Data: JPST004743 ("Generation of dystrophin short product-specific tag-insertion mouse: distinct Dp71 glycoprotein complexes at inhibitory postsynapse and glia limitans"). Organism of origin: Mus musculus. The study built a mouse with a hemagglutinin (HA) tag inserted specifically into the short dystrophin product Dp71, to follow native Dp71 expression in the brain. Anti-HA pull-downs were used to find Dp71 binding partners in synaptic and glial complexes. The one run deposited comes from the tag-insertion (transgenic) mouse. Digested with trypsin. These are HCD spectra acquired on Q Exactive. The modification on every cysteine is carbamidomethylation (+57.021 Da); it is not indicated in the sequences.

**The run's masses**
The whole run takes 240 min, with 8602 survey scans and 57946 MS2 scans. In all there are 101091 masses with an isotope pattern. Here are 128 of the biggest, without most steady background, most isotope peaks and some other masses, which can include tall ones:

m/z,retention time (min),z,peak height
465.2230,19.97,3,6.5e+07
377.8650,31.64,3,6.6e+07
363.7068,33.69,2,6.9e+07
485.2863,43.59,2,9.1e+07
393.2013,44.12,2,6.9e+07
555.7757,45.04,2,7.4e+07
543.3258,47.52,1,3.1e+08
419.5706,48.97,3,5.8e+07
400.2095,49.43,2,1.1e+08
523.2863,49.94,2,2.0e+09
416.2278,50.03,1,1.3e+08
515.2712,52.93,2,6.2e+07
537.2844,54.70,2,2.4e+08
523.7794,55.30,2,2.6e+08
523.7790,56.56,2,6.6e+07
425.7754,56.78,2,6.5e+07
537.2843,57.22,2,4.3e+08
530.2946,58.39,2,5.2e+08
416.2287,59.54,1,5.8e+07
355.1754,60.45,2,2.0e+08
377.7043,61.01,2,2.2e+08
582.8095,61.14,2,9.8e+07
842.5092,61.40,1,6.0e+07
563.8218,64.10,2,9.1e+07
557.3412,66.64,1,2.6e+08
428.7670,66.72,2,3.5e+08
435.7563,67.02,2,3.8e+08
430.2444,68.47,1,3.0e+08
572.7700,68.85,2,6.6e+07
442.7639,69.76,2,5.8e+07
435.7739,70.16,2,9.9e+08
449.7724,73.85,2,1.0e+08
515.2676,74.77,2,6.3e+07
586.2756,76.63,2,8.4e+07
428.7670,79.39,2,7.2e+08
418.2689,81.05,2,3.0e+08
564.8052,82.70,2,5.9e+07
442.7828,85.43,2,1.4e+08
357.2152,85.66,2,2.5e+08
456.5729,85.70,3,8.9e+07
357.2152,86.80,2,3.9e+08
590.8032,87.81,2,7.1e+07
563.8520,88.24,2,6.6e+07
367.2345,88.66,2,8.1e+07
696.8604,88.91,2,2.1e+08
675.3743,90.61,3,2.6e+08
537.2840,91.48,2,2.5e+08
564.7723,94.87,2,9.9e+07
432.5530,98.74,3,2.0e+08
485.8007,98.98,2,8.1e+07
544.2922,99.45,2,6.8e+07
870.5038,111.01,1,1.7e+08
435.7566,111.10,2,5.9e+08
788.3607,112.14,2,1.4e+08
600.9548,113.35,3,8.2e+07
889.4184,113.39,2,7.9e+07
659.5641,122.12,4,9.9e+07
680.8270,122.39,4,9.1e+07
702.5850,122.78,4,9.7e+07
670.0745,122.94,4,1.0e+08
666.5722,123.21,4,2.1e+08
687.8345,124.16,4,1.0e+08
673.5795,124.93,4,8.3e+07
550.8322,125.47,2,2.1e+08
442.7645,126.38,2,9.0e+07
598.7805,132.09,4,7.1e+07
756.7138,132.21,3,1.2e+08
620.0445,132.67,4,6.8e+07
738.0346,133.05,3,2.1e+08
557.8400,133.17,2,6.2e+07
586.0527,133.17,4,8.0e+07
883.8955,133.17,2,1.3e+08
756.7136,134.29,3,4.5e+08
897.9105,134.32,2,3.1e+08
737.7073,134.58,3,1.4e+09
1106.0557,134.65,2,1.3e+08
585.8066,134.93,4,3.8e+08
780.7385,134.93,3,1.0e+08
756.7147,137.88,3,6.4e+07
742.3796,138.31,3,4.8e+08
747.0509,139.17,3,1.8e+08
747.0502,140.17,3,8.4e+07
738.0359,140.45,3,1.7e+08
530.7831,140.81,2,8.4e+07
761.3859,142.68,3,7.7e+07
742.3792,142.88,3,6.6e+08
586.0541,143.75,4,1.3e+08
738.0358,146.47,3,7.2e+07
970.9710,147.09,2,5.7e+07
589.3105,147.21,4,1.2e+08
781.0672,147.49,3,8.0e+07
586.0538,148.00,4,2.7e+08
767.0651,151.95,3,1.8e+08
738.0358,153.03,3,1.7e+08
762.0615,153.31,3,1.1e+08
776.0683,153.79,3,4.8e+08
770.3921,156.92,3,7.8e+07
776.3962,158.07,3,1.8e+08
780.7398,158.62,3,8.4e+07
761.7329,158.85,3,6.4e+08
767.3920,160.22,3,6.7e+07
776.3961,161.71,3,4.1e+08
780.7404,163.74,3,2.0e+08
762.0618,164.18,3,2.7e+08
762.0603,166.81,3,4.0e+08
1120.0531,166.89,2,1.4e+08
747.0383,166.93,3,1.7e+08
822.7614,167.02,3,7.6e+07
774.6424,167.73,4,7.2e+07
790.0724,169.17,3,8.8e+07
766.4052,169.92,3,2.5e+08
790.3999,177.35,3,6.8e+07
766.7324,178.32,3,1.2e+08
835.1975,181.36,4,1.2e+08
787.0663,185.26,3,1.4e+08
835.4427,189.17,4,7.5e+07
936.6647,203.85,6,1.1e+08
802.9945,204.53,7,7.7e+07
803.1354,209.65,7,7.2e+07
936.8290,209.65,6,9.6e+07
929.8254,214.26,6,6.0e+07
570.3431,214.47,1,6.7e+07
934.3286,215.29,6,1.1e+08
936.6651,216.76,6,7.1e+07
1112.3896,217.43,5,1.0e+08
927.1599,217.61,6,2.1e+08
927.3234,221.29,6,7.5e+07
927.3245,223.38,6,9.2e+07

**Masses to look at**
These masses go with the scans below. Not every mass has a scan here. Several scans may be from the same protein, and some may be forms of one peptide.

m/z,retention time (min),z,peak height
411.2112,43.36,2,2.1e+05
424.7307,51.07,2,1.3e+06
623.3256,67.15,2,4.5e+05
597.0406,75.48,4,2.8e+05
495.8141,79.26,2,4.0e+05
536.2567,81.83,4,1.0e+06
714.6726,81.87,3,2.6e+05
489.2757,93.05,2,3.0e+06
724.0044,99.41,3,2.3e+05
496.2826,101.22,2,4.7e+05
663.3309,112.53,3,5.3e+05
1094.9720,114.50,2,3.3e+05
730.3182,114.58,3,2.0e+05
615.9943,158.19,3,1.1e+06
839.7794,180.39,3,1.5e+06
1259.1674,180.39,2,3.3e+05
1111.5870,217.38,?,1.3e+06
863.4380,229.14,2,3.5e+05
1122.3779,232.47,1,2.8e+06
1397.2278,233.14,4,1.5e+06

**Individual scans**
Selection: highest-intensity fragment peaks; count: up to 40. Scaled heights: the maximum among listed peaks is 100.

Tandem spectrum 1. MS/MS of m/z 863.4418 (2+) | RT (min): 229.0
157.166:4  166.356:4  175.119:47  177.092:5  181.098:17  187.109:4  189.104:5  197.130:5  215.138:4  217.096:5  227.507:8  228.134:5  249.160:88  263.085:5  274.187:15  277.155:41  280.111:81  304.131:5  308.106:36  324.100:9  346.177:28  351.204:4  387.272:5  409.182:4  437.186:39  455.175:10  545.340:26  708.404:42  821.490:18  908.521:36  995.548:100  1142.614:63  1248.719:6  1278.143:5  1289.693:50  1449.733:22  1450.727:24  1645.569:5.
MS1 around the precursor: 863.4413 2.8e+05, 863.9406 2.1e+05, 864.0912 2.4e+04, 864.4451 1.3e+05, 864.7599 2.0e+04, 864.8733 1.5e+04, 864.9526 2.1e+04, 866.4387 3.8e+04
Interpreted peaks:
* 175.119 = y1
* 249.160 = a2
* 274.187 = y2
* 277.155 = b2
* 280.111 = internal CF-28
* 308.106 = internal CF
* 324.100 = internal YC
* 387.272 = y3
* 437.186 = b3
* 455.175 = internal CFF
* 545.340 = y5
* 708.404 = y6
* 821.490 = y7
* 908.521 = y8
* 995.548 = y9
* 1142.614 = y10
* 1289.693 = y11
* 1449.733 = y12
* 1450.727 = y12 M+1
Interpretation: LYCFFSSLYSALVR (prob. 0.99)

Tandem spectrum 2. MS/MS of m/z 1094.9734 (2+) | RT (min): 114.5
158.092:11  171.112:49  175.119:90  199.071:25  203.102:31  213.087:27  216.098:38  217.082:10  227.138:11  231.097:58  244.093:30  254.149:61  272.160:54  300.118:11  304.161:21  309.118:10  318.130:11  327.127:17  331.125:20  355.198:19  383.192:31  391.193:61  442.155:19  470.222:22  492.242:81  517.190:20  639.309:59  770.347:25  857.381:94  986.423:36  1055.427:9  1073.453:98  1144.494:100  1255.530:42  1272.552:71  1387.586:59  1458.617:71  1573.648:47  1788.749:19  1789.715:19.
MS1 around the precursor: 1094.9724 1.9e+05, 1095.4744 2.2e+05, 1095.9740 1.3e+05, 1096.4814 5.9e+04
Interpreted peaks:
* 158.092 = y1-17
* 171.112 = b2
* 175.119 = y1
* 199.071 = internal ES-18
* 203.102 = internal TE-28
* 213.087 = internal TE-18
* 216.098 = internal SQ
* 217.082 = internal ES
* 231.097 = internal TE
* 244.093 = internal QD
* 254.149 = b3-18
* 272.160 = b3
* 300.118 = internal TES-18
* 304.161 = y2
* 318.130 = internal TES
* 331.125 = internal SQD
* 383.192 = b4-18
* 391.193 = y3
* 470.222 = b5-18
* 492.242 = y4
* 639.309 = y5
* 770.347 = y6
* 857.381 = y7
* 986.423 = y8
* 1073.453 = y9
* 1144.494 = y10
* 1255.530 = y11-17
* 1272.552 = y11
* 1387.586 = y12
* 1458.617 = y13
* 1573.648 = y14
* 1788.749 = y16
Interpretation: GLTESQDADQASESMFTSER (prob. 0.99)

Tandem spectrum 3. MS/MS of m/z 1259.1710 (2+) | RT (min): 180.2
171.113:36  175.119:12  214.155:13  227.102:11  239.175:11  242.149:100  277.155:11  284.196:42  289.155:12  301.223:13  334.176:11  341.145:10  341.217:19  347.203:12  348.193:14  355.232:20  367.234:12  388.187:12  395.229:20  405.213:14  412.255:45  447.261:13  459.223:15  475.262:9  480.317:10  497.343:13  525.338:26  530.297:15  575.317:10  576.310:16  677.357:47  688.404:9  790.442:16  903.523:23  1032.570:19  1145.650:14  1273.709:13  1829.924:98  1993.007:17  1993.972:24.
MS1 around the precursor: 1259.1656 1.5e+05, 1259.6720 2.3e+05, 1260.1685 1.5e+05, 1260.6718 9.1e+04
Interpreted peaks:
* 171.113 = b2
* 175.119 = y1
* 214.155 = internal LQ-28
* 227.102 = internal PE
* 242.149 = internal LQ
* 277.155 = internal LY
* 284.196 = b3
* 341.145 = internal PEN
* 341.217 = internal VLQ
* 347.203 = y3
* 355.232 = internal LQL
* 395.229 = b4-17
* 405.213 = internal QLY
* 412.255 = b4
* 475.262 = y4
* 497.343 = a5
* 525.338 = b5
* 576.310 = y5
* 677.357 = y6
* 688.404 = b6
* 790.442 = y7
* 903.523 = y8
* 1032.570 = y9
* 1145.650 = y10
* 1273.709 = y11
* 1829.924 = y16
Interpretation: AVLQLYPENSEQLELITTQATR (prob. 0.99)

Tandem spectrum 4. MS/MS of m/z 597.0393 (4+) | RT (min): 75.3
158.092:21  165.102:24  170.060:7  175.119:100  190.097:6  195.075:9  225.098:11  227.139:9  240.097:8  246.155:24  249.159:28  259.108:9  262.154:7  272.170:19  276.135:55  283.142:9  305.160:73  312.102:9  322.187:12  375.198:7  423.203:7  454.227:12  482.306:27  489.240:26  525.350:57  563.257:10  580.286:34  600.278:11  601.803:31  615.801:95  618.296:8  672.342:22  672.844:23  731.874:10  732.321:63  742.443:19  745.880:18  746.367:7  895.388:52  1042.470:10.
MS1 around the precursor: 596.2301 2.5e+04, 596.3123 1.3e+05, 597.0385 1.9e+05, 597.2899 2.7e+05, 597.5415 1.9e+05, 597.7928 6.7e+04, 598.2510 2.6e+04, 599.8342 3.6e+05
Interpreted peaks:
* 158.092 = y1-17
* 175.119 = y1
* 225.098 = internal HS
* 246.155 = y2
* 305.160 = b5-17^2+
* 375.198 = y3
* 454.227 = b8^2+
* 489.240 = y4
* 600.278 = y5-17
* 615.801 = b11^2+
* 672.342 = b12^2+
* 672.844 = b12^2+ M+1
* 732.321 = y6
* 745.880 = b13^2+
* 746.367 = b6-17
* 895.388 = y7
Interpretation: SRRPEHSGPPELFYDQNEAR (prob. 0.90)

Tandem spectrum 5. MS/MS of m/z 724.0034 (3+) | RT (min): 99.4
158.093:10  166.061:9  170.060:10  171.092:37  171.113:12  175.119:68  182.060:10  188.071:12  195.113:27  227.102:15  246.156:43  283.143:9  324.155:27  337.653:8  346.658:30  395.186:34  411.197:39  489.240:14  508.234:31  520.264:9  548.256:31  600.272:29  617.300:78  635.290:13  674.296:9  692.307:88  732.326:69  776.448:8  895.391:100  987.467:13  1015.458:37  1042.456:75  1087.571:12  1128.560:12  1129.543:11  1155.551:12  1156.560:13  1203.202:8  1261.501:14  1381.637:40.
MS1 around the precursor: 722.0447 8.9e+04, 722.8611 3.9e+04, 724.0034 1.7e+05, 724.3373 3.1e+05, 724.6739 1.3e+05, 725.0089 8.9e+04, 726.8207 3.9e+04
Against scan 4, the neutral mass is about 215.14 Da lighter. The peaks in common include that scan's y1, y2, y4, y6 and y7. Shifted by that mass, divided by the ion's charge: scan 4's b8^2+ to 346.658 (b6^2+ here), b11^2+ to 508.234 (b9^2+ here).
Interpreted peaks:
* 158.093 = y1-17
* 175.119 = y1
* 195.113 = internal PP
* 227.102 = internal PE
* 246.156 = y2
* 324.155 = internal PPE
* 337.653 = b6-18^2+
* 346.658 = b6^2+
* 395.186 = b7^2+
* 411.197 = b3
* 489.240 = y4
* 508.234 = b9^2+
* 520.264 = a4
* 548.256 = b4
* 600.272 = y5-17
* 617.300 = y5
* 635.290 = b5
* 674.296 = b6-18
* 692.307 = b6
* 732.326 = y6
* 895.391 = y7
* 987.467 = a9
* 1015.458 = b9
* 1042.456 = y8
* 1155.551 = y9
* 1156.560 = y9 M+1
* 1381.637 = y11
Interpretation: (fo)-RPEHSGPPELFYDQNEAR (prob. 0.90)

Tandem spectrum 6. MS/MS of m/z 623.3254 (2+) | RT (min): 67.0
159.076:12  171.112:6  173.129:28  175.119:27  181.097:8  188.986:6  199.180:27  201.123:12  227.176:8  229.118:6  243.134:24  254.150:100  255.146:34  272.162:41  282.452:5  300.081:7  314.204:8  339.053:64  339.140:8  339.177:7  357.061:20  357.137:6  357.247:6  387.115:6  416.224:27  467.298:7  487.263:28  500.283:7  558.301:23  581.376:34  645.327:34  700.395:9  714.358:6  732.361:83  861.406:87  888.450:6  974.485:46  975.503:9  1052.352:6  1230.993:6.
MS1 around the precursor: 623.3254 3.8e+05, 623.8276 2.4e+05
Interpreted peaks:
* 159.076 = b2
* 173.129 = internal SL-28
* 175.119 = y1
* 199.180 = internal LL-28
* 201.123 = internal SL
* 227.176 = internal LL
* 243.134 = internal LE
* 254.150 = b3-18
* 255.146 = y2-17
* 272.162 = b3
* 416.224 = y4
* 487.263 = y5
* 558.301 = y6
* 645.327 = y7
* 714.358 = y8-18
* 732.361 = y8
* 861.406 = y9
* 974.485 = b11
Interpretation: ASLLESSAAGSPR (prob. 0.99)

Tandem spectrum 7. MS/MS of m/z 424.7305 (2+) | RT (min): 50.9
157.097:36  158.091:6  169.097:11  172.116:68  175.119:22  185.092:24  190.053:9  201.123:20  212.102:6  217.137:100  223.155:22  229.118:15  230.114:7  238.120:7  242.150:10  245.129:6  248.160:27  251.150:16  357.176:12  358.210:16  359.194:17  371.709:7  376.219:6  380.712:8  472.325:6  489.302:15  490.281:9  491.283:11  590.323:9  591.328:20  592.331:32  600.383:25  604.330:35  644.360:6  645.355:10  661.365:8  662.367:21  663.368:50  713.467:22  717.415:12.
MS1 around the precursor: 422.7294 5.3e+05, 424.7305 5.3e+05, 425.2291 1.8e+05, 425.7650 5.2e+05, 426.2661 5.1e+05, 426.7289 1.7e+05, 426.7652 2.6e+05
Interpreted peaks:
* 217.137 = a2
* 245.129 = b2
* 248.160 = y2
* 357.176 = internal DIQ
* 358.210 = y3-18
* 359.194 = y3-17
* 376.219 = y3
* 489.302 = y4
* 604.330 = y5
* 717.415 = y6
Interpretation: MIDIQTK (prob. 0.99)

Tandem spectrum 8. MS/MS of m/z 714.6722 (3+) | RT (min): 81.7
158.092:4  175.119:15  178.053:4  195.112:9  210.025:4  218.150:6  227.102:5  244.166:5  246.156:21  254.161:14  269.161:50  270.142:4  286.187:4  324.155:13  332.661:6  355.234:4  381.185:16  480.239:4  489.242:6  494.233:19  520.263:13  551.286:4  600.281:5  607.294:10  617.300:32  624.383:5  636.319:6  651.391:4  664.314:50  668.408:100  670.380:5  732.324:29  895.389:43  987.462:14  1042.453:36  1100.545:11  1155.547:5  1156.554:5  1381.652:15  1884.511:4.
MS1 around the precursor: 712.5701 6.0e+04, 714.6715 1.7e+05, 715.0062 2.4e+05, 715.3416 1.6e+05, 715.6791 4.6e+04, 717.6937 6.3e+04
Against scan 5, this peptide measures about 27.99 Da lighter. Shared peaks include scan 5's y1, y2, y4, y5, y6, y7, y8 and y9. Moved by the same mass, divided by the ion's charge: that scan's b4 to 520.263, b5 to 607.294, b6 to 664.314, b6^2+ to 332.661, b7^2+ to 381.185.
Interpreted peaks:
* 158.092 = y1-17
* 175.119 = y1
* 195.112 = internal PP
* 227.102 = internal PE
* 246.156 = y2
* 254.161 = b2
* 324.155 = internal PPE
* 332.661 = b6^2+
* 381.185 = b7^2+
* 489.242 = y4
* 494.233 = b9^2+
* 520.263 = b4
* 607.294 = b5
* 617.300 = y5
* 636.319 = a6
* 664.314 = b6
* 732.324 = y6
* 895.389 = y7
* 987.462 = b9
* 1042.453 = y8
* 1100.545 = b10
* 1155.547 = y9
* 1156.554 = y9 M+1
Interpretation: RPEHSGPPELFYDQNEAR (prob. 0.99)

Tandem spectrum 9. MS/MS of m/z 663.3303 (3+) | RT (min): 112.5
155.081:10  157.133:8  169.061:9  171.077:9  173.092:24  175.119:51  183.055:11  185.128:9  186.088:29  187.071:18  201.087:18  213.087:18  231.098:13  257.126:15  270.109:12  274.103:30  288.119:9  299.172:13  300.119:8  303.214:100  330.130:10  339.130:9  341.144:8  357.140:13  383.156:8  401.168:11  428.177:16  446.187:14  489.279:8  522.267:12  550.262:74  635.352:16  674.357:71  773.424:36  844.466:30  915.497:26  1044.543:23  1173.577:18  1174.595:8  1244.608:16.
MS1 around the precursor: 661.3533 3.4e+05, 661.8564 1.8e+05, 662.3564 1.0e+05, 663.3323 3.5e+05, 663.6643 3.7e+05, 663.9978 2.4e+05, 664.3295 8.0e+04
Interpreted peaks:
* 155.081 = internal TA-18
* 157.133 = internal AL-28
* 169.061 = internal GE-18
* 173.092 = internal TA
* 175.119 = y1
* 185.128 = internal AL
* 186.088 = internal GQ
* 187.071 = internal GE
* 201.087 = internal AE
* 213.087 = internal ET-18
* 231.098 = internal ET
* 257.126 = internal GQA
* 270.109 = internal GET-18
* 274.103 = b3
* 288.119 = internal GET
* 299.172 = internal LGQ
* 303.214 = y2
* 330.130 = internal AEE
* 357.140 = b4-18
* 401.168 = internal AEEA
* 428.177 = b5-18
* 446.187 = b5
* 489.279 = y4
* 674.357 = y6
* 773.424 = y7
* 844.466 = y8
* 915.497 = y9
* 1044.543 = y10
* 1173.577 = y11
* 1244.608 = y12
Interpretation: SGETALGQAEEAAVGQADKR (prob. 0.99)

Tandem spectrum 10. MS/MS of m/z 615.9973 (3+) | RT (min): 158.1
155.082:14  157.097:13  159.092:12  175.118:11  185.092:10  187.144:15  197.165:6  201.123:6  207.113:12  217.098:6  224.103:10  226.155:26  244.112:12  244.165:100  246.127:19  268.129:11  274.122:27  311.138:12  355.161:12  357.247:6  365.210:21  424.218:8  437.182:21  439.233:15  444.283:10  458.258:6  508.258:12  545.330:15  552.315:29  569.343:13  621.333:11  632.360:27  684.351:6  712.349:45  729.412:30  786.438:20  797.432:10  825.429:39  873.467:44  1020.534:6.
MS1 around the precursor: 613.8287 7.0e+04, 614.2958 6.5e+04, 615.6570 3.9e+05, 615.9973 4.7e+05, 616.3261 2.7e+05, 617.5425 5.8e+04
Interpreted peaks:
* 155.082 = internal GP
* 157.097 = internal PS-28
* 185.092 = internal PS
* 201.123 = internal SL
* 226.155 = y2-18
* 244.165 = y2
* 246.127 = internal LC-28
* 274.122 = internal LC
* 311.138 = internal FY
* 357.247 = y3
* 365.210 = y7^2+
* 437.182 = internal YLC
* 439.233 = b3
* 444.283 = y4
* 545.330 = y5
* 552.315 = b4
* 632.360 = y6
* 684.351 = a5
* 712.349 = b5
* 729.412 = y7
* 786.438 = y8
* 797.432 = a6
* 825.429 = b6
* 873.467 = y9
* 1020.534 = y10
Interpretation: KFYLCLFSGPSTSLPK picked at isotope +1 (prob. 0.99)

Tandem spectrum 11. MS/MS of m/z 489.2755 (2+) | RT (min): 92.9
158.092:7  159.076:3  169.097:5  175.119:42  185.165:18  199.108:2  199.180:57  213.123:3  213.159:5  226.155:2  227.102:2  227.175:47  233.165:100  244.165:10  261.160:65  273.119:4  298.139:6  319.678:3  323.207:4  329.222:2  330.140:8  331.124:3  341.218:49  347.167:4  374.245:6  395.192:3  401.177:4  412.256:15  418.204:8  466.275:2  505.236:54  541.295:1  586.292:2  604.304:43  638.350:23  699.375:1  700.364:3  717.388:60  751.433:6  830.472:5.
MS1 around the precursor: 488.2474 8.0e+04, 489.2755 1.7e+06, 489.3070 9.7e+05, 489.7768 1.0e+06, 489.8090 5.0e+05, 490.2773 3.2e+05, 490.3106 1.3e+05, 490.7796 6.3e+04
Interpreted peaks:
* 158.092 = y1-17
* 159.076 = internal SA
* 175.119 = y1
* 185.165 = internal LV-28
* 199.180 = internal LL-28
* 213.159 = internal LV
* 227.175 = internal LL
* 233.165 = a2
* 261.160 = b2
* 273.119 = y2-17
* 330.140 = y3-17
* 331.124 = internal SAGD
* 347.167 = y3
* 374.245 = b3
* 401.177 = y4-17
* 418.204 = y4
* 505.236 = y5
* 586.292 = y6-18
* 604.304 = y6
* 699.375 = y7-18
* 700.364 = y7-17
* 717.388 = y7
* 830.472 = y8
Interpretation: FLLVSAGDR (prob. 0.99)

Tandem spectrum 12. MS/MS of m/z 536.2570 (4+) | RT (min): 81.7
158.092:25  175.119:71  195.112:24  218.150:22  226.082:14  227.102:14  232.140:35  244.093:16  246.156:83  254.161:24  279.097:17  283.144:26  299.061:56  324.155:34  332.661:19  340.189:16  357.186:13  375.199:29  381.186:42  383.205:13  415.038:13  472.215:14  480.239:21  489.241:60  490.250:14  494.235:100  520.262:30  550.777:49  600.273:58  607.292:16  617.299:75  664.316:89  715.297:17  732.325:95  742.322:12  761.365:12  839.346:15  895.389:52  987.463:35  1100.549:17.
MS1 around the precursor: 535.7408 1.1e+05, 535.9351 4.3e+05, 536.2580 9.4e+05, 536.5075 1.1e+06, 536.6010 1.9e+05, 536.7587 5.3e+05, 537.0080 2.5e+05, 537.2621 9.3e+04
The same neutral mass as scan 8, in a different charge state and at about the same time. Recurring here: that scan's b9^2+, b10, y1, y2, y4, y5, y6 and y7.
Interpreted peaks:
* 158.092 = y1-17
* 175.119 = y1
* 195.112 = internal PP
* 227.102 = internal PE
* 244.093 = internal DQ
* 246.156 = y2
* 254.161 = b2
* 279.097 = internal YD
* 324.155 = internal PPE
* 332.661 = b6^2+
* 357.186 = y3-18
* 375.199 = y3
* 381.186 = b7^2+
* 383.205 = b3
* 472.215 = y4-17
* 489.241 = y4
* 494.235 = b9^2+
* 520.262 = b4
* 550.777 = b10^2+
* 600.273 = y5-17
* 607.292 = b5
* 617.299 = y5
* 664.316 = b6
* 715.297 = y6-17
* 732.325 = y6
* 761.365 = b7
* 895.389 = y7
* 987.463 = b9
* 1100.549 = b10
Interpretation: RPEHSGPPELFYDQNEAR (prob. 0.99)

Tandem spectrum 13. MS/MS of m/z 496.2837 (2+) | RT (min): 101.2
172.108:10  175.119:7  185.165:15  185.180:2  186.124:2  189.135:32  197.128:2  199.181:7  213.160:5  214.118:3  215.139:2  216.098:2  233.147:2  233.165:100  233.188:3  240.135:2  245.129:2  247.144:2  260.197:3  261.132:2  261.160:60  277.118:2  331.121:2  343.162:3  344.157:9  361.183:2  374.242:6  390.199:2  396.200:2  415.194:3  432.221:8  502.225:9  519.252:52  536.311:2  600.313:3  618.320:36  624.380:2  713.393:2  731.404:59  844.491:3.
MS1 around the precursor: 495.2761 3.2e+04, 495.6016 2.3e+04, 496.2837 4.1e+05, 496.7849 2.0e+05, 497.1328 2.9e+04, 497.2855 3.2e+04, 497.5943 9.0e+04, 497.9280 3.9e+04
Relative to scan 11, the neutral mass is about 14.02 Da heavier. Shared peaks include scan 11's b2 and b3. Moved by the same mass: that scan's y1 to 189.135, y3 to 361.183, y4 to 432.221, y5 to 519.252, y6 to 618.320.
Interpreted peaks:
* 172.108 = y1-17
* 185.165 = internal LV-28
* 189.135 = y1
* 213.160 = internal LV
* 216.098 = internal SAG
* 233.165 = a2
* 261.160 = b2
* 344.157 = y3-17
* 361.183 = y3
* 374.242 = b3
* 415.194 = y4-17
* 432.221 = y4
* 502.225 = y5-17
* 519.252 = y5
* 600.313 = y6-18
* 618.320 = y6
* 713.393 = y7-18
* 731.404 = y7
* 844.491 = y8
Interpretation: FLLVSAGDR(me) (prob. 0.75) or FLLVSAGD(me)R (prob. 0.15)
Same sequence; the site is what is uncertain.

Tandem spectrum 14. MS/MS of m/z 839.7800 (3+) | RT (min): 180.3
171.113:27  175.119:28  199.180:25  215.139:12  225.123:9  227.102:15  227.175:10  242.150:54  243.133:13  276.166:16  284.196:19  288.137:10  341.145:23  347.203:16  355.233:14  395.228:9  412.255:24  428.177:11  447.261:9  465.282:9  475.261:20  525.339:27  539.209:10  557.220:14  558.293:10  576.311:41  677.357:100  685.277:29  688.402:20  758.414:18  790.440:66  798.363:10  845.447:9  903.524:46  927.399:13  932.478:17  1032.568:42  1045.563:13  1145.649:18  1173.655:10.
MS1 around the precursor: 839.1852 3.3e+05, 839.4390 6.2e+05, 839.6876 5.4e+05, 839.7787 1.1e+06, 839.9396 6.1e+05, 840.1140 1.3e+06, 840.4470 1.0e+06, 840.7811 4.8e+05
Same neutral mass as scan 3, at another charge and at about the same time. Recurring here: scan 3's y3, y4, y5, y6, y7, y8, y9 and y10.
Interpreted peaks:
* 171.113 = b2
* 175.119 = y1
* 199.180 = internal LI-28
* 215.139 = internal IT
* 225.123 = internal LE-18
* 227.102 = internal PE
* 227.175 = internal LI
* 242.150 = internal LQ
* 243.133 = internal LE
* 276.166 = y2
* 284.196 = b3
* 341.145 = internal PEN
* 347.203 = y3
* 355.233 = internal LQL
* 395.228 = b4-17
* 412.255 = b4
* 428.177 = internal PENS
* 475.261 = y4
* 525.339 = b5
* 557.220 = internal PENSE
* 558.293 = y5-18
* 576.311 = y5
* 677.357 = y6
* 685.277 = internal PENSEQ
* 688.402 = b6
* 790.440 = y7
* 903.524 = y8
* 1032.568 = y9
* 1145.649 = y10
Interpretation: AVLQLYPENSEQLELITTQATR (prob. 0.99)

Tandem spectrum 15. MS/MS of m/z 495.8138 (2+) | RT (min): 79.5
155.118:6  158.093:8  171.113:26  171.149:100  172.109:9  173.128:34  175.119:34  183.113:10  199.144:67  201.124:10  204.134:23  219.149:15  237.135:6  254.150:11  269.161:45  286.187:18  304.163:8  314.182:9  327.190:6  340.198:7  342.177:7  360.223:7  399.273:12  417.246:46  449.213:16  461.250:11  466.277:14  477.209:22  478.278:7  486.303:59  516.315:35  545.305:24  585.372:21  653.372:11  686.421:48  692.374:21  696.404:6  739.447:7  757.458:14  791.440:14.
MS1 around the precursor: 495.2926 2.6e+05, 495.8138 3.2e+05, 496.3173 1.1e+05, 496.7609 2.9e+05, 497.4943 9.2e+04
Interpreted peaks: nothing assigned
Interpretation: no confident match

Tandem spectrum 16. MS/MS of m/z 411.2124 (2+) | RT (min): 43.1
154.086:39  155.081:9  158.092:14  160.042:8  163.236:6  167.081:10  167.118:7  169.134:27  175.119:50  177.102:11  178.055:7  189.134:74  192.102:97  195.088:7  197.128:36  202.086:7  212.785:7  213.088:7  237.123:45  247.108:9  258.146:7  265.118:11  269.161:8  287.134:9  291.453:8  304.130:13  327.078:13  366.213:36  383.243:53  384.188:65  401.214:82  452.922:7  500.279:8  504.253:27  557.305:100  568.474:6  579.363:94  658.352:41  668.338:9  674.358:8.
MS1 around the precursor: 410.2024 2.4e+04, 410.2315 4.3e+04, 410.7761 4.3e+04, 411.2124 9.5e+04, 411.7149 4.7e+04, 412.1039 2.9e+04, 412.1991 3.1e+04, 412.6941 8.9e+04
Interpreted peaks:
* 158.092 = y1-17
* 169.134 = internal VP-28
* 175.119 = y1
* 197.128 = internal VP
* 237.123 = a2
* 247.108 = b2-18
* 258.146 = internal TGV
* 265.118 = b2
* 287.134 = y2-17
* 304.130 = b3-18
* 384.188 = y3-17
* 401.214 = y3
* 500.279 = y4
* 557.305 = y5
* 658.352 = y6
Interpretation: YTGVPD(me)R (prob. 0.75) or YTGVPDR(me) (prob. 0.15)
Same sequence; the site is what is uncertain.

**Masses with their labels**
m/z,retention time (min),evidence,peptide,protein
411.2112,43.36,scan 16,YTGVPD(me)R (site uncertain),Igkv6-32 (or a close relative)
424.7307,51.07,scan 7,MIDIQTK,Bud23
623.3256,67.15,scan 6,ASLLESSAAGSPR,Akap5
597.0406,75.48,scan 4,SRRPEHSGPPELFYDQNEAR,Bud23
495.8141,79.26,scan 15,unknown,-
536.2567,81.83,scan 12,RPEHSGPPELFYDQNEAR,Bud23
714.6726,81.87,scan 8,RPEHSGPPELFYDQNEAR,Bud23
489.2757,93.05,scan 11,FLLVSAGDR,Igkv6-32
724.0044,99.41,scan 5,(fo)-RPEHSGPPELFYDQNEAR,Bud23
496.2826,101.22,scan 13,FLLVSAGDR(me) (site uncertain),Igkv6-32
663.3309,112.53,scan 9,SGETALGQAEEAAVGQADKR,Akap5
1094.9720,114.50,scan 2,GLTESQDADQASESMFTSER,Bud23
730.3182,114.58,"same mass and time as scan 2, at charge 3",GLTESQDADQASESMFTSER,Bud23
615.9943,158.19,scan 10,KFYLCLFSGPSTSLPK picked at isotope +1,Bud23
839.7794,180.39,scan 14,AVLQLYPENSEQLELITTQATR,Bud23
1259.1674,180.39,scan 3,AVLQLYPENSEQLELITTQATR,Bud23
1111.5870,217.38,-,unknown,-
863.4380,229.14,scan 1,LYCFFSSLYSALVR,Bud23
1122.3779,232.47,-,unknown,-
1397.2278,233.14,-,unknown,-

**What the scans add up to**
- Scans 1, 2, 3, 4, 5, 7, 8, 10, 12 and 14: 7 peptides of 18S rRNA (guanine-N(7))-methyltransferase (Bud23, Q9CY21). These scans cover residues 5-24, 32-38, 142-155, 159-180 and 199-234 of its 281 residues.
- Scans 6 and 9: 2 peptides of A-kinase anchor protein 5 (Akap5, D3YVF0). These scans cover residues 241-253 and 299-318 of its 745 residues.
- Scans 11, 13 and 16: 2 peptides of Immunoglobulin kappa variable 6-32 (Igkv6-32, A0A140T8N9). These scans cover residues 30-38 and 75-81 of its 115 residues. 1 of the peptides could also come from a close relative.